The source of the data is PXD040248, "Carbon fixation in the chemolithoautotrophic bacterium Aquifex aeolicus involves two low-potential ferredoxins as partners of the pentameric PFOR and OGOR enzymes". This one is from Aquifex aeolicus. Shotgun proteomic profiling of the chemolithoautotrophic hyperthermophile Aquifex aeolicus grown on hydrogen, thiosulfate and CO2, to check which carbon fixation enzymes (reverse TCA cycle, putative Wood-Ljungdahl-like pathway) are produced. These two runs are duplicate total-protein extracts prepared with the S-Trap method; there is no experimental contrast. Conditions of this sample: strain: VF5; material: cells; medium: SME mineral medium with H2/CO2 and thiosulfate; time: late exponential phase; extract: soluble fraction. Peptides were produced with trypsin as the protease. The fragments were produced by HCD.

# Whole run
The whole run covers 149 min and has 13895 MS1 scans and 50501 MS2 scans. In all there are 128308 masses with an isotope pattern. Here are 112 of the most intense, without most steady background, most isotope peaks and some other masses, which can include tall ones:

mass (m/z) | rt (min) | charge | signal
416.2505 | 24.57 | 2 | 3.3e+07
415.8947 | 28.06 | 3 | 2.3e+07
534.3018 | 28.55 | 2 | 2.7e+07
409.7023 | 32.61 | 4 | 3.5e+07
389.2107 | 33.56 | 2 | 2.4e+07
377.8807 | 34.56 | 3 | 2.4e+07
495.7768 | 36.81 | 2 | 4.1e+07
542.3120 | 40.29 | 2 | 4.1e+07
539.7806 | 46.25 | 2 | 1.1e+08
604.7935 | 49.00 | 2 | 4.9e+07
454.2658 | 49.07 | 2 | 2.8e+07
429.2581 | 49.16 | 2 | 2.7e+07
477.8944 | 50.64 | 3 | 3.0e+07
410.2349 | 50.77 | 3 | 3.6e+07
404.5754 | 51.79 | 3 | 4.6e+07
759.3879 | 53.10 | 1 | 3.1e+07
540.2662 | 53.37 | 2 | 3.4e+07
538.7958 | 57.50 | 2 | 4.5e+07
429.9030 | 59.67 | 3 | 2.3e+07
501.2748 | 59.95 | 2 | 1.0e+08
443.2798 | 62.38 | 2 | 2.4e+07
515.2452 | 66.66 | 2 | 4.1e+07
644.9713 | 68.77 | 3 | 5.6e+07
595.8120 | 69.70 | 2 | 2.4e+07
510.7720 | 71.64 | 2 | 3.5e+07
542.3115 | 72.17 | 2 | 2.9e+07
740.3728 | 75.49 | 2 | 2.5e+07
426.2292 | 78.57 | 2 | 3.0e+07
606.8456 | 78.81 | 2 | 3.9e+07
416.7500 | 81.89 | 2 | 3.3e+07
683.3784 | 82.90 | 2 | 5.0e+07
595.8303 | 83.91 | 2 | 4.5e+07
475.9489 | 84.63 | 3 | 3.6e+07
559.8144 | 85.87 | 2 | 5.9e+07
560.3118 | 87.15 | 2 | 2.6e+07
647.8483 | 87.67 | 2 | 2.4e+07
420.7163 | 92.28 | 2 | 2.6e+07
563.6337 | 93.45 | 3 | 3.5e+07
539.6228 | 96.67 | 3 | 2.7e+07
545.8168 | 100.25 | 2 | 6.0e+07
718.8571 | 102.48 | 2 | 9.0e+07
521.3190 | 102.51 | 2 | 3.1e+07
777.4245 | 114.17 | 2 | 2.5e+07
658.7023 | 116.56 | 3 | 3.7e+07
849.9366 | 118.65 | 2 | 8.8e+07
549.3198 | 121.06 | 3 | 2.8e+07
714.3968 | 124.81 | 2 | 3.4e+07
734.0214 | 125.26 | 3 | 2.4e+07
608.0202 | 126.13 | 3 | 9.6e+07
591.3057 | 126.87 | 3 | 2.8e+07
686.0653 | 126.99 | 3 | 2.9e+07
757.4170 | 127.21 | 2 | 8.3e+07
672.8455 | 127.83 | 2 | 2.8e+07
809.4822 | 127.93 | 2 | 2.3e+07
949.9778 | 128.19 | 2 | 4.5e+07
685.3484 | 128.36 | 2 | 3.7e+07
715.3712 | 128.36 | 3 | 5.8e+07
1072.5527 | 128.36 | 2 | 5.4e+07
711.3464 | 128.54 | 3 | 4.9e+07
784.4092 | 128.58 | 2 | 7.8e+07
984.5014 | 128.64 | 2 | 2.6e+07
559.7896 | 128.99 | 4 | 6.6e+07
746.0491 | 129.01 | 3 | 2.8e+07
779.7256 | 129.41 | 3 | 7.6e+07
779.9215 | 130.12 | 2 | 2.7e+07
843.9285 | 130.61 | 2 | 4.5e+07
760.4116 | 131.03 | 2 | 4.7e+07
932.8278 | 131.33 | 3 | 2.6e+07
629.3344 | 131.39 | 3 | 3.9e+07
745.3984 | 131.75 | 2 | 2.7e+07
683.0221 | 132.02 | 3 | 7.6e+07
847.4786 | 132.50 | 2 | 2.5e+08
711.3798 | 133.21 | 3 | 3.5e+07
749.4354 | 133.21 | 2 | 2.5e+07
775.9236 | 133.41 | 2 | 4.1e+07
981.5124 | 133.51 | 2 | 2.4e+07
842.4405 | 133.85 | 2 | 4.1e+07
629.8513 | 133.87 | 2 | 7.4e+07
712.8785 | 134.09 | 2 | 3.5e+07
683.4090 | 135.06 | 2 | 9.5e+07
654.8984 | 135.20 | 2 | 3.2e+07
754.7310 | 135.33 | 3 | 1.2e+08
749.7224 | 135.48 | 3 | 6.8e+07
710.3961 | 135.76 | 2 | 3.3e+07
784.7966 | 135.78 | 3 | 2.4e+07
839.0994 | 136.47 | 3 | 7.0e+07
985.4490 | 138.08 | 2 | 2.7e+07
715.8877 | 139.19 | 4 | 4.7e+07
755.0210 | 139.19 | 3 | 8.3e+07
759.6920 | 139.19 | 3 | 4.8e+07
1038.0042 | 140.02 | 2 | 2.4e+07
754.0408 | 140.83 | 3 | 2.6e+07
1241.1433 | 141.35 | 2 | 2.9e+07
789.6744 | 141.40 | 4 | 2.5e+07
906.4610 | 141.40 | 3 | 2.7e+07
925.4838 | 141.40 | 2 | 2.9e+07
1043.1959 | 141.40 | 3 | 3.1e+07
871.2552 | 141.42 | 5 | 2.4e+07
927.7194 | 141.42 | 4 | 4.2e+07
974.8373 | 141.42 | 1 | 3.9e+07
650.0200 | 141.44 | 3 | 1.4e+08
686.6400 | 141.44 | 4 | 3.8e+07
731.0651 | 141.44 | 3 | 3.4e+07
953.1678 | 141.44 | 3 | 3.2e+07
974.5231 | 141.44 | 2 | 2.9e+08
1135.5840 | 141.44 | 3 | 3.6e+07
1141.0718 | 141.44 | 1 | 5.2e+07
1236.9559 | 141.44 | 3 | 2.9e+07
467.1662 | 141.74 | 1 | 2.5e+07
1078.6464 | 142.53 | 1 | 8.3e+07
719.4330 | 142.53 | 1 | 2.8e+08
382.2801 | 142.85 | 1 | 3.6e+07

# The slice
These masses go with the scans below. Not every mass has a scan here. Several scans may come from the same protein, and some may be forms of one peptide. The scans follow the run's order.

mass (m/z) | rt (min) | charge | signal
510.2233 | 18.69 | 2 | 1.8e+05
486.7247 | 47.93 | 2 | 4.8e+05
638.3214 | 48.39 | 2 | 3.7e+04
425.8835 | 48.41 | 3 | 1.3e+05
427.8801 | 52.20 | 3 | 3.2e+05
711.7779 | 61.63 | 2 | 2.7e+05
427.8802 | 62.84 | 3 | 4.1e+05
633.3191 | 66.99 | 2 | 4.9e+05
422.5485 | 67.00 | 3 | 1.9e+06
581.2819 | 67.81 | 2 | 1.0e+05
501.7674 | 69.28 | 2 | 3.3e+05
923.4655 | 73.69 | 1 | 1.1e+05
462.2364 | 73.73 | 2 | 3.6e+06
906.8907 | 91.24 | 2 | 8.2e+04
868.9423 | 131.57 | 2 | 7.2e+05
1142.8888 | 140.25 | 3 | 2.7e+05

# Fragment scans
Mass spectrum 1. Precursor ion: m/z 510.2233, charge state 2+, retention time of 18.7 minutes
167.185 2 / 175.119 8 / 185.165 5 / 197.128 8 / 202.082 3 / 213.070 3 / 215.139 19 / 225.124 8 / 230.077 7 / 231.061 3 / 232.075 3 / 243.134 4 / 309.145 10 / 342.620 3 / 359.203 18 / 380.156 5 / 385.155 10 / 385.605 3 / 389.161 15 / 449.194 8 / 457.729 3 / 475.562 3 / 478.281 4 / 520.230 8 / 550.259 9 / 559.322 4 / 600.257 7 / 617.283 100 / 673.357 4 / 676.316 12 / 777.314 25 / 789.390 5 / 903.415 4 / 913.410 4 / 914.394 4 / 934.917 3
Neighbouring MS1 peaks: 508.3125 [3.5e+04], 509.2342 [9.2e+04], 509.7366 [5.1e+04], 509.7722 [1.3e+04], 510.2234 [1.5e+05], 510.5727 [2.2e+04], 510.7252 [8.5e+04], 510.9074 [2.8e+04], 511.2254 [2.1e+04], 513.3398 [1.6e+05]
Peak assignments:
m/z 175.119: y1+ +R
m/z 449.194: y3+ +C[+57.0215]N
m/z 520.230: y4+ +A
m/z 617.283: y5+ +P
m/z 309.145: y5++
m/z 777.314: y6+ +C[+57.0215]
m/z 389.161: y6++
m/z 243.134: b2+ +EL
m/z 600.257: y5-NH3+
m/z 225.124: b2-H2O+
m/z 385.155: b3-H2O+
m/z 215.139: a2+
m/z 232.075: int. AC[+57.0215]
Call: ELC[+57.0215]PAC[+57.0215]NR [very high, 99%]

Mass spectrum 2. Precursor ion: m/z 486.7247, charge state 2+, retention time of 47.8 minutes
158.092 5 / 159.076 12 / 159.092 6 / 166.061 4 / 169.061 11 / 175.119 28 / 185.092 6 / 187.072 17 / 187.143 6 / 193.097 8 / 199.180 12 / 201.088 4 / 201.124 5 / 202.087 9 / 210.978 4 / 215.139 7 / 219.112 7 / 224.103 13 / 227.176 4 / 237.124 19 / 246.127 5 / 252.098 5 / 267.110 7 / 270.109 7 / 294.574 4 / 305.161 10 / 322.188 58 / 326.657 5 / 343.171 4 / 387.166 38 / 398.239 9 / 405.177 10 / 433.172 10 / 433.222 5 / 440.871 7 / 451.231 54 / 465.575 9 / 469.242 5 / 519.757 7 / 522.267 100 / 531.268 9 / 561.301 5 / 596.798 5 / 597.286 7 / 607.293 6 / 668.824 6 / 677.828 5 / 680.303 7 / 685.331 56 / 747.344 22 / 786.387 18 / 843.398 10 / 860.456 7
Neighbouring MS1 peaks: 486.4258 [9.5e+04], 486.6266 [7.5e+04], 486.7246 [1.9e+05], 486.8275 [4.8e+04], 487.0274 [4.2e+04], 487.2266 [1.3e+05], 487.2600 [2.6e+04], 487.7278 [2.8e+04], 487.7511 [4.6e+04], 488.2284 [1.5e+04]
Peak assignments:
m/z 175.119: y1+ +R
m/z 322.188: y2+ +F
m/z 451.231: y3+ +E
m/z 522.267: y4+ +A
m/z 685.331: y5+ +Y
m/z 343.171: y5++
m/z 786.387: y6+ +T
m/z 843.398: y7+ +G
m/z 187.072: b2+ +EG
m/z 158.092: y1-NH3+
m/z 305.161: y2-NH3+
m/z 433.222: y3-H2O+
m/z 169.061: b2-H2O+
m/z 270.109: b3-H2O+
m/z 433.172: b4-H2O+
m/z 159.076: a2+
m/z 201.088: int. AE
Call: EGTYAEFR [very high, 99%]

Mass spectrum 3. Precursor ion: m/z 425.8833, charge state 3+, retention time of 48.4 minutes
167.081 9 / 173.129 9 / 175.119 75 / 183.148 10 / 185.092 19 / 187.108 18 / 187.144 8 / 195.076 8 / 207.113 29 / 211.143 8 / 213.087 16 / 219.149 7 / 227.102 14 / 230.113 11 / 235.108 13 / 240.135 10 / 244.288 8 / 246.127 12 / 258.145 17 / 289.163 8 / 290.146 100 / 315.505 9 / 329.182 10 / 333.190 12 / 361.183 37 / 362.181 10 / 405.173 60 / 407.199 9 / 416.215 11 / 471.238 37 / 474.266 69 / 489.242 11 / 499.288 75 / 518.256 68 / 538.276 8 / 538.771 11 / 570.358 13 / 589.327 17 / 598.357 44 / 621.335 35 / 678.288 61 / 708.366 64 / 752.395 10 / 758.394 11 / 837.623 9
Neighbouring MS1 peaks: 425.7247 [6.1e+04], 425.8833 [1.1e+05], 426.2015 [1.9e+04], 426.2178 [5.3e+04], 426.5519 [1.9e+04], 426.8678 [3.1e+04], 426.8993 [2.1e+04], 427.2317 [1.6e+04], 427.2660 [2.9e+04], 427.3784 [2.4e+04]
Peak assignments:
m/z 175.119: y1+ +R
m/z 290.146: y2+ +D
m/z 405.173: y3+ +D
m/z 518.256: y4+ +I
m/z 678.288: y5+ +C[+57.0215]
m/z 258.145: b2+ +KE
m/z 499.288: b5+ +IGA
m/z 598.357: b6+ +V
m/z 758.394: b7+ +C[+57.0215]
m/z 240.135: b2-H2O+
m/z 570.358: a6+
Call: KEIGAVC[+57.0215]IDDR [very high, 99%]
Likely interfering peptide: AASFLADR (2+, m/z 425.72): b3+ 230.113, y3+ 361.183, y4+ 474.266, y5+ 621.335, y6+ 708.366

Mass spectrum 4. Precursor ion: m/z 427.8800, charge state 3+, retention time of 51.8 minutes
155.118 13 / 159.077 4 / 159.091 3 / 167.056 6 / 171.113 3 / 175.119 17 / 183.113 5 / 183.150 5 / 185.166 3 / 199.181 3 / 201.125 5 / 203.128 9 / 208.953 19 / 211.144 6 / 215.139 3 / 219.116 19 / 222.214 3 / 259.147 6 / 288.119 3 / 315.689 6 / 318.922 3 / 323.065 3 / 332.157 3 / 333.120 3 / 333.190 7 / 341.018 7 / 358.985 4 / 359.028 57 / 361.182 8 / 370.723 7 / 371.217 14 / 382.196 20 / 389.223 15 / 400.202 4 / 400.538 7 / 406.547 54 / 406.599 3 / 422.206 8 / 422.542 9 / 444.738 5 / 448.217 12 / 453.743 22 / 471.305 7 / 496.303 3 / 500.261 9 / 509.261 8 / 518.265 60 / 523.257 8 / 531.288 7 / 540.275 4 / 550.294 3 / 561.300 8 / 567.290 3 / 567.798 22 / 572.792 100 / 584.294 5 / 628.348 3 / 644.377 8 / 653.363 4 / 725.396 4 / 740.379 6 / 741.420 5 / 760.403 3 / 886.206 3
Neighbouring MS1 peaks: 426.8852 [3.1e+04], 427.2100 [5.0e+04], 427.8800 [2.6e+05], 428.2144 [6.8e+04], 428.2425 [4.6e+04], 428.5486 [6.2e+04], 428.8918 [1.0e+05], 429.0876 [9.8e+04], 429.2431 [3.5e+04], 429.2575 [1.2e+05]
Peak assignments:
m/z 175.119: y1+ +R
m/z 361.182: y3+ +GE
m/z 259.147: y4++ +R
m/z 315.689: y5++ +I
m/z 389.223: y6++ +F
m/z 453.743: y7++ +E
m/z 518.265: y8++ +E
m/z 567.798: y9++ +V
m/z 500.261: y4-NH3+
m/z 760.403: y6-NH3+
m/z 444.738: y7-H2O++
m/z 509.261: y8-H2O++
m/z 183.113: b2-CH4SO+
m/z 219.116: a2+
m/z 406.547: p-CH4SO+++
m/z 422.206: p-NH3+++
m/z 422.542: p-NH3+++ 13C
Call: M[+15.9949]VEEFIRGER [very high, 99%]

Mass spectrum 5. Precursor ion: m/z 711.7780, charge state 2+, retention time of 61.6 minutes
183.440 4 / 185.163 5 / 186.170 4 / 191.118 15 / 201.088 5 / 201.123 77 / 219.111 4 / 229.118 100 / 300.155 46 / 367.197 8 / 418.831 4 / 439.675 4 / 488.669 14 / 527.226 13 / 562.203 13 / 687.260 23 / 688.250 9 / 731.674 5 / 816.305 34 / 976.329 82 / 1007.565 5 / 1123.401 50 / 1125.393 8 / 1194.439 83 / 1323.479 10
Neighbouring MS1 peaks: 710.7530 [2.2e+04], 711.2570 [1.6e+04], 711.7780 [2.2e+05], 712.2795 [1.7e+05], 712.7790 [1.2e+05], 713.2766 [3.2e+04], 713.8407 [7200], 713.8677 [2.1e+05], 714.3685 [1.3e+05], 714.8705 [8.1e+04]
Peak assignments:
m/z 367.197: y3+ +GYK
m/z 527.226: y4+ +C[+57.0215]
m/z 687.260: y5+ +C[+57.0215]
m/z 816.305: y6+ +E
m/z 976.329: y7+ +C[+57.0215]
m/z 488.669: y7++
m/z 1123.401: y8+ +F
m/z 562.203: y8++
m/z 1194.439: y9+ +A
m/z 1323.479: y10+ +E
m/z 229.118: b2+ +VE
m/z 300.155: b3+ +A
m/z 201.123: a2+
m/z 191.118: int. AF-CO
m/z 201.088: int. EA
m/z 219.111: int. AF
Call: VEAFC[+57.0215]EC[+57.0215]C[+57.0215]GYK [very high, 99%]

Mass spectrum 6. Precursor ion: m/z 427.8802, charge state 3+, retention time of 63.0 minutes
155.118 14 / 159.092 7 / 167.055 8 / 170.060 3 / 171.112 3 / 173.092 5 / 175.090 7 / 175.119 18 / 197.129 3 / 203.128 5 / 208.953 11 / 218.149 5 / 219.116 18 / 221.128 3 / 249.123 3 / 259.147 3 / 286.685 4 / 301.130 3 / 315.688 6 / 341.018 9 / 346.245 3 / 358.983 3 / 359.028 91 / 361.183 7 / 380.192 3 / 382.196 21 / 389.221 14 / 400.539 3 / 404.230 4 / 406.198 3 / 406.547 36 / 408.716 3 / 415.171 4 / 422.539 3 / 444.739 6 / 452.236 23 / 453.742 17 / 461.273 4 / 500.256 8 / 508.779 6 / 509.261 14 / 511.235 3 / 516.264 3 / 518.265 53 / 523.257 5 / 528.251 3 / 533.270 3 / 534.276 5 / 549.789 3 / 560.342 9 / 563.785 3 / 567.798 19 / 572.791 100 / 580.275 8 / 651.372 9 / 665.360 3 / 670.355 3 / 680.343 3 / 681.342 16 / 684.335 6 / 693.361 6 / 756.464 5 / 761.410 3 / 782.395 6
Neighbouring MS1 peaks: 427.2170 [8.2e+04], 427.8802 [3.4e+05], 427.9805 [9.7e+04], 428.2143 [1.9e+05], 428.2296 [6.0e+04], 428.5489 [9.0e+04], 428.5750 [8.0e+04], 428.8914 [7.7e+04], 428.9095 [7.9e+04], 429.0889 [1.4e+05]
Same precursor as scan 4, but 11 min later. The peaks in common include scan 4's y1+, y3+, y4++, y5++, y6++, y7++, y8++ and y9++.
Peak assignments:
m/z 175.119: y1+ +R
m/z 361.183: y3+ +GE
m/z 259.147: y4++ +R
m/z 315.688: y5++ +I
m/z 389.221: y6++ +F
m/z 453.742: y7++ +E
m/z 518.265: y8++ +E
m/z 567.798: y9++ +V
m/z 500.256: y4-NH3+
m/z 444.739: y7-H2O++
m/z 509.261: y8-H2O++
m/z 219.116: a2+
m/z 406.547: p-CH4SO+++
Call: M[+15.9949]VEEFIRGER [very high, 99%]

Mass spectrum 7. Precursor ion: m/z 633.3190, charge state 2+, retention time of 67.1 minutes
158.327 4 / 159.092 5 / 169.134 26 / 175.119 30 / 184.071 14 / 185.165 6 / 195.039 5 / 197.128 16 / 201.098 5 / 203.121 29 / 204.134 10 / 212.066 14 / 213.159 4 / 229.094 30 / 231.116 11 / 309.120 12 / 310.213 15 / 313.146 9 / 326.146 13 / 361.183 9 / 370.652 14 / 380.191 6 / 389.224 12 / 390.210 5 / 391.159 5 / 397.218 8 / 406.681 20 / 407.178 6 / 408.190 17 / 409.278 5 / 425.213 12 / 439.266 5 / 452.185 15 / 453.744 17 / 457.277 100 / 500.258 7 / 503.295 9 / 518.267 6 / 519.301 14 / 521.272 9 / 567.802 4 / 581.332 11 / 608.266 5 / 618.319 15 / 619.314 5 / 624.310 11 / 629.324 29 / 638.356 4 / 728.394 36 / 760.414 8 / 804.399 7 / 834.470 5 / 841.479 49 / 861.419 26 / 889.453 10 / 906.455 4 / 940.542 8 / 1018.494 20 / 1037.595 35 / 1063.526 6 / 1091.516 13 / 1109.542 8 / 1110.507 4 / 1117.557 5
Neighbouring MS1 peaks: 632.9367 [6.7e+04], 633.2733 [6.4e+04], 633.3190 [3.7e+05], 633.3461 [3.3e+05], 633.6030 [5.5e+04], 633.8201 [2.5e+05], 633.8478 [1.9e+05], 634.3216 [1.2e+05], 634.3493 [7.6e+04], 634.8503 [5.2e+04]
Compared with scan 4, this peptide measures about 15.99 Da lighter. Shared peaks include that scan's y1+, y3+, y6++, y7++, y8++ and y9++.
Peak assignments:
m/z 175.119: y1+ +R
m/z 361.183: y3+ +GE
m/z 389.224: y6++ +FIR
m/z 453.744: y7++ +E
m/z 518.267: y8++ +E
m/z 567.802: y9++ +V
m/z 231.116: b2+ +MV
m/z 1091.516: b9+
m/z 500.258: y4-NH3+
m/z 760.414: y6-NH3+
m/z 889.453: y7-NH3+
m/z 1018.494: y8-NH3+
m/z 1117.557: y9-NH3+
m/z 203.121: a2+
m/z 1063.526: a9+
m/z 624.310: p-H2O++
Call: MVEEFIRGER [very high, 99%]
Likely interfering peptide: NNPVLVGDPGVGK (2+, m/z 633.35): y2+ 204.134, b2+ 229.094, b3+ 326.146, b4+ 425.213, y5+ 457.277, y7+ 629.324, y8+ 728.394, y9+ 841.479, y10+ 940.542, y11+ 1037.595

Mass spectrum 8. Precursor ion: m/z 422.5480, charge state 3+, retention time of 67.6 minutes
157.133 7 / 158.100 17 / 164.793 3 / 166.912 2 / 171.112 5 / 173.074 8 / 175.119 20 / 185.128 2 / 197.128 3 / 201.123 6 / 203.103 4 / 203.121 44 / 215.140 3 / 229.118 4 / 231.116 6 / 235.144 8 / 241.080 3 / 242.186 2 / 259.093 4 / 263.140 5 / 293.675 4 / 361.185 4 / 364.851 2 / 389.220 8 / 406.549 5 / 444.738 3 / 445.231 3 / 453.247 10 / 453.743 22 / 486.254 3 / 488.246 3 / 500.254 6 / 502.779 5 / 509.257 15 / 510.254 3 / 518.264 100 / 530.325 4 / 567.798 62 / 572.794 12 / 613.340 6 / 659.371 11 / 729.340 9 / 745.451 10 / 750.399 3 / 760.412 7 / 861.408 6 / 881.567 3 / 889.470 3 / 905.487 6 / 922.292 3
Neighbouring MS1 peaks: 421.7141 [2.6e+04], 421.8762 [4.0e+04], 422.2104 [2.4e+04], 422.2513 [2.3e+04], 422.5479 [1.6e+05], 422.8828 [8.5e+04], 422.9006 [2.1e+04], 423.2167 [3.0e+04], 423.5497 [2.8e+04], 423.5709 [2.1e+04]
The same neutral mass as scan 7, in a different charge state and at about the same time. Shared peaks include scan 7's b2+, y1+, y3+, y6++, y7++, y8++ and y9++.
Peak assignments:
m/z 175.119: y1+ +R
m/z 361.185: y3+ +GE
m/z 389.220: y6++ +FIR
m/z 453.743: y7++ +E
m/z 518.264: y8++ +E
m/z 567.798: y9++ +V
m/z 231.116: b2+ +MV
m/z 500.254: y4-NH3+
m/z 613.340: y5-NH3+
m/z 760.412: y6-NH3+
m/z 444.738: y7-H2O++
m/z 445.231: y7-NH3++
m/z 509.257: y8-H2O++
m/z 203.121: a2+
m/z 201.123: int. VE-CO
m/z 229.118: int. VE
m/z 241.080: int. EE-H2O
m/z 259.093: int. EE
Call: MVEEFIRGER [very high, 99%]

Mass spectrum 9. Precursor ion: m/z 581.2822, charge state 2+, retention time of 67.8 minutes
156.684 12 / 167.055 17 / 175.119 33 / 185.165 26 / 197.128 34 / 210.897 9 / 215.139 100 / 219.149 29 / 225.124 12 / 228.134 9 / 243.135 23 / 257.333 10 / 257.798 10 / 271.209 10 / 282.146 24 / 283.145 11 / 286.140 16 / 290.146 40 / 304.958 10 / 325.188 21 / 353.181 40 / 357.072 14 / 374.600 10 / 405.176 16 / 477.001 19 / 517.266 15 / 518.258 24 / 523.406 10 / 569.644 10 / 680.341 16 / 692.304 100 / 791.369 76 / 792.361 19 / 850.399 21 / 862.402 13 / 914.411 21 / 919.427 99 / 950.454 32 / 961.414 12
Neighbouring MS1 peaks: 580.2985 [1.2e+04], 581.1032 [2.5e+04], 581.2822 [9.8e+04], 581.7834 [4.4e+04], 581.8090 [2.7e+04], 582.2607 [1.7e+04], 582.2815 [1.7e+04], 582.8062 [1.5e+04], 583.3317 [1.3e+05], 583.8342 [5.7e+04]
Relative to scan 3, the neutral mass is about 114.08 Da lighter. Shared peaks include that scan's y1+, y2+, y3+ and y4+.
Peak assignments:
m/z 175.119: y1+ +R
m/z 290.146: y2+ +D
m/z 405.176: y3+ +D
m/z 518.258: y4+ +I
m/z 692.304: y5+ +C[+71.0371]
m/z 791.369: y6+ +V
m/z 862.402: y7+ +A
m/z 919.427: y8+ +G
m/z 243.135: b2+ +EI
m/z 225.124: b2-H2O+
m/z 282.146: b3-H2O+
m/z 353.181: b4-H2O+
m/z 215.139: a2+
m/z 228.134: int. GAV
Call: EIGAVC[+71.0371]IDDR [high, 90%]

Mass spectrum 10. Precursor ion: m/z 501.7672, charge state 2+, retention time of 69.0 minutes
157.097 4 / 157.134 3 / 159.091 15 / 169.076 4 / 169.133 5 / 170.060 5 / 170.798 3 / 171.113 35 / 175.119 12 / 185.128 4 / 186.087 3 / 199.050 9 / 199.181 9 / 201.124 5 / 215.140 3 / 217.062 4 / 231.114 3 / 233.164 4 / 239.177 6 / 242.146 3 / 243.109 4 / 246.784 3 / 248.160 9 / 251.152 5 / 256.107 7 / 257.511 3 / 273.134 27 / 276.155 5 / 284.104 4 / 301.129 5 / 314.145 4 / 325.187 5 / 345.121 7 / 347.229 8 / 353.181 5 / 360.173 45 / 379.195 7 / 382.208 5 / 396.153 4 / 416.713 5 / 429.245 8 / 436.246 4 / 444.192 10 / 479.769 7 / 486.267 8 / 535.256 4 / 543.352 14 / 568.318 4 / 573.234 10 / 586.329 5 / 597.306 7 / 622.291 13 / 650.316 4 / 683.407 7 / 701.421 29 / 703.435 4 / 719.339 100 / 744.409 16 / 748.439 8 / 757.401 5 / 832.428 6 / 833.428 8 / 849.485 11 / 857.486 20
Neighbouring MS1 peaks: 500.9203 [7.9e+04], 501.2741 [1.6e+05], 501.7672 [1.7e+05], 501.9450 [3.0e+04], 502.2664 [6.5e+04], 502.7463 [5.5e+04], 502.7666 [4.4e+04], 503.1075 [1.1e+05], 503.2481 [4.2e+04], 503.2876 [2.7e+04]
Peak assignments:
m/z 276.155: y2+ +EK
m/z 535.256: y4+ +C[+57.0215]V
m/z 622.291: y5+ +S
m/z 719.339: y6+ +P
m/z 360.173: y6++
m/z 832.428: y7+ +L
m/z 416.713: y7++
m/z 171.113: b2+ +GL
m/z 345.121: int. PSC[+57.0215]
m/z 444.192: int. PSC[+57.0215]V
m/z 573.234: int. PSC[+57.0215]VE
Call: GLLPSC[+57.0215]VEK [very high, 99%]

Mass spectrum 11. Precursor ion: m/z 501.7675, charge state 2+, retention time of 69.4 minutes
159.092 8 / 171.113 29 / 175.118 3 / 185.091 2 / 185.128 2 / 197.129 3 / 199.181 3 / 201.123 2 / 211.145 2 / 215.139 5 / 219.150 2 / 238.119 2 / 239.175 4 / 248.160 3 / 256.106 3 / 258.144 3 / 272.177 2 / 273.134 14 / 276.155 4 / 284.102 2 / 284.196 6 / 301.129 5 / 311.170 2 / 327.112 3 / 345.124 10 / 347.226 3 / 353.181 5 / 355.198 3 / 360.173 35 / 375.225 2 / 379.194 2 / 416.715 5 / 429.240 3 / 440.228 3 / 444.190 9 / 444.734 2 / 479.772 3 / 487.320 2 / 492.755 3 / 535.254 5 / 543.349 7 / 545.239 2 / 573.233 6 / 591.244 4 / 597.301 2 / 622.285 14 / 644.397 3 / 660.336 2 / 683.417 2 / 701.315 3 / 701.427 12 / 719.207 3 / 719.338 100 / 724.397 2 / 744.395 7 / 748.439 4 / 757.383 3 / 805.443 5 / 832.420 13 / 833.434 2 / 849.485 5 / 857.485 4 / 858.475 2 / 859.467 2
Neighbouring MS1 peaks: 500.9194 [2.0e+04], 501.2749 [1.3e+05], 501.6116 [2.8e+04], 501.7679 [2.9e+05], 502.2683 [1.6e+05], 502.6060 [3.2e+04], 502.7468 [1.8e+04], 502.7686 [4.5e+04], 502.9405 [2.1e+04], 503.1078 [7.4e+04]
The same precursor as scan 10 and at about the same time. Shared peaks include scan 10's b2+, y2+, y4+, y5+, y6+, y6++, y7+ and y7++.
Peak assignments:
m/z 276.155: y2+ +EK
m/z 375.225: y3+ +V
m/z 535.254: y4+ +C[+57.0215]
m/z 622.285: y5+ +S
m/z 719.338: y6+ +P
m/z 360.173: y6++
m/z 832.420: y7+ +L
m/z 416.715: y7++
m/z 171.113: b2+ +GL
m/z 284.196: b3+ +L
m/z 258.144: y2-H2O+
m/z 185.091: int. PS
m/z 211.145: int. LP
m/z 327.112: int. PSC[+57.0215]-H2O
m/z 345.124: int. PSC[+57.0215]
m/z 444.190: int. PSC[+57.0215]V
m/z 573.233: int. PSC[+57.0215]VE
Call: GLLPSC[+57.0215]VEK [very high, 99%]

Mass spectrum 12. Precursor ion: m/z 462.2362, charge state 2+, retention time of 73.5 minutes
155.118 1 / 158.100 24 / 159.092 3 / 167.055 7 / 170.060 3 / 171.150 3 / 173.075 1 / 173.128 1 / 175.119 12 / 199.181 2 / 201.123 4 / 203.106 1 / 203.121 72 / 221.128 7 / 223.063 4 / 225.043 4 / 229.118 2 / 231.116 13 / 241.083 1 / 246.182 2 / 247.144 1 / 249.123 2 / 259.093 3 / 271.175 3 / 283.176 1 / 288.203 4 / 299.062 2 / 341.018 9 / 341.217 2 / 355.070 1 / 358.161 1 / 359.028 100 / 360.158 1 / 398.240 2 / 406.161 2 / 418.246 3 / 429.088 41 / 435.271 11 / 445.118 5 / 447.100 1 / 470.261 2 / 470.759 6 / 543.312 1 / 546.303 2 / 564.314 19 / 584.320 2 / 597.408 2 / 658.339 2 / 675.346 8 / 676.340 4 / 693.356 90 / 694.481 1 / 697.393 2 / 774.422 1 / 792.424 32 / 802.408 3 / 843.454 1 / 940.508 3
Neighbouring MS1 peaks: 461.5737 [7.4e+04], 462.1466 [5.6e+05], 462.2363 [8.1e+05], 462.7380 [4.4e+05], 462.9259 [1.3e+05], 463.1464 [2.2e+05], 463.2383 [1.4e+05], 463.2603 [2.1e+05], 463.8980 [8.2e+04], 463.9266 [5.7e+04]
Peak assignments:
m/z 175.119: y1+ +R
m/z 288.203: y2+ +I
m/z 435.271: y3+ +F
m/z 564.314: y4+ +E
m/z 693.356: y5+ +E
m/z 792.424: y6+ +V
m/z 231.116: b2+ +MV
m/z 360.158: b3+ +E
m/z 271.175: y2-NH3+
m/z 418.246: y3-NH3+
m/z 546.303: y4-H2O+
m/z 675.346: y5-H2O+
m/z 203.121: a2+
m/z 201.123: int. VE-CO
m/z 229.118: int. VE
m/z 241.083: int. EE-H2O
m/z 259.093: int. EE
m/z 358.161: int. VEE
m/z 406.161: int. EEF
Call: MVEEFIR [very high, 99%]

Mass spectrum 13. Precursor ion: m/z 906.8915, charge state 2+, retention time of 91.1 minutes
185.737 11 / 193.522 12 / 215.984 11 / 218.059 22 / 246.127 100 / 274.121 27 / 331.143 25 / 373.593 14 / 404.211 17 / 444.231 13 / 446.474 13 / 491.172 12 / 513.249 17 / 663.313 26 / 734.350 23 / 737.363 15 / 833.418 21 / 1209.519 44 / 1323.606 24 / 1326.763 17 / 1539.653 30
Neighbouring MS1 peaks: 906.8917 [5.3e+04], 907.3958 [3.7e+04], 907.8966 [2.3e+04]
Peak assignments:
m/z 404.211: y3+ +QEK
m/z 663.313: y5+ +C[+57.0215]V
m/z 734.350: y6+ +A
m/z 833.418: y7+ +V
m/z 1209.519: y10+ +SC[+57.0215]E
m/z 1539.653: y13+ +GC[+57.0215]L
m/z 274.121: b2+ +C[+57.0215]I
m/z 331.143: b3+ +G
m/z 491.172: b4+ +C[+57.0215]
m/z 246.127: a2+
m/z 218.059: int. GC[+57.0215]
Call: C[+57.0215]IGC[+57.0215]LSC[+57.0215]EVAC[+57.0215]VQEK [very high, 99%]

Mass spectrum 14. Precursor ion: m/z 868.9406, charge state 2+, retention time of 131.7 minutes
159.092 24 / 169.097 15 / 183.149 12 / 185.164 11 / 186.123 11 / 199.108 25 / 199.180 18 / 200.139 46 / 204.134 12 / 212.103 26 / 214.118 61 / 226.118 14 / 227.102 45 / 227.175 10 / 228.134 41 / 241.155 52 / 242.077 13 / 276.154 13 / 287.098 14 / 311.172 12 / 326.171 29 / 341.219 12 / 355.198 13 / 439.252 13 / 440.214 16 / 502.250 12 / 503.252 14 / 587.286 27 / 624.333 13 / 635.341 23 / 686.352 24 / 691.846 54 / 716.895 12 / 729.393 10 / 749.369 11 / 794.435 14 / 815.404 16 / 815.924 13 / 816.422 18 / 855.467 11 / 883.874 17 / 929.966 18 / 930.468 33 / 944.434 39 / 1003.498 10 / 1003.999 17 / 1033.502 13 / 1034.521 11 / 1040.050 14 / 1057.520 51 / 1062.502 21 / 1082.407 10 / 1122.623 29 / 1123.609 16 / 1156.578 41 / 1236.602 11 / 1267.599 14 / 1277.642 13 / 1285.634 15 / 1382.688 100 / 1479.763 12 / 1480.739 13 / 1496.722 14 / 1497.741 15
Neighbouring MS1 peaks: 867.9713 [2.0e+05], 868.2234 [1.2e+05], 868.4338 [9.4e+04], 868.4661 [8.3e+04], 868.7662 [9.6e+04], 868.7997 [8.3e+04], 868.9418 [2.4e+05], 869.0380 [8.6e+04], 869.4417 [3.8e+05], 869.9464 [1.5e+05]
Peak assignments: nothing assigned
Call: unknown

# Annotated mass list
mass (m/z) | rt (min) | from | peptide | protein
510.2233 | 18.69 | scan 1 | ELC[+57.0215]PAC[+57.0215]NR | aq_1324
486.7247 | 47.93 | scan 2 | EGTYAEFR | aq_1324
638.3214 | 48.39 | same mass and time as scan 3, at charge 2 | KEIGAVC[+57.0215]IDDR | aq_1324
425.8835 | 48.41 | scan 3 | KEIGAVC[+57.0215]IDDR | aq_1324
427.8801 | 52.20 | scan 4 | M[+15.9949]VEEFIRGER | Myo-inositol-1-phosphate synthase GAPDH-like domain-containing protein (O67641)
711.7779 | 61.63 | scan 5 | VEAFC[+57.0215]EC[+57.0215]C[+57.0215]GYK | aq_1324
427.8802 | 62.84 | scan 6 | M[+15.9949]VEEFIRGER | Myo-inositol-1-phosphate synthase GAPDH-like domain-containing protein (O67641)
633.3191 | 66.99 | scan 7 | MVEEFIRGER | Myo-inositol-1-phosphate synthase GAPDH-like domain-containing protein (O67641)
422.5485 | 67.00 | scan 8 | MVEEFIRGER | Myo-inositol-1-phosphate synthase GAPDH-like domain-containing protein (O67641)
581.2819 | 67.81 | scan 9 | EIGAVC[+71.0371]IDDR | aq_1324
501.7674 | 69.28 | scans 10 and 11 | GLLPSC[+57.0215]VEK | dmsB2
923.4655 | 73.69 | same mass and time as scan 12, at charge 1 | MVEEFIR | Myo-inositol-1-phosphate synthase GAPDH-like domain-containing protein (O67641)
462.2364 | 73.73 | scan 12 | MVEEFIR | Myo-inositol-1-phosphate synthase GAPDH-like domain-containing protein (O67641)
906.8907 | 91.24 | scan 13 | C[+57.0215]IGC[+57.0215]LSC[+57.0215]EVAC[+57.0215]VQEK | dmsB2
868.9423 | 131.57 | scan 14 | unassigned | -
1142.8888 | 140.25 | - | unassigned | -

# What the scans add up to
- Scans 1, 2, 3, 5 and 9: 5 peptides of Uncharacterized protein aq_1324 (aq_1324, O67344). These scans cover residues 11-18, 33-43, 66-76 and 88-95 of its 192 residues.
- Scans 4, 6, 7, 8 and 12: 2 peptides of Myo-inositol-1-phosphate synthase GAPDH-like domain-containing protein (aq_1763, O67641). These scans cover residues 353-362 of its 364 residues.
- Scans 10, 11 and 13: 2 peptides of Dimethylsulfoxide reductase chain B (dmsB2, O66481). These scans cover residues 13-27 and 128-136 of its 170 residues.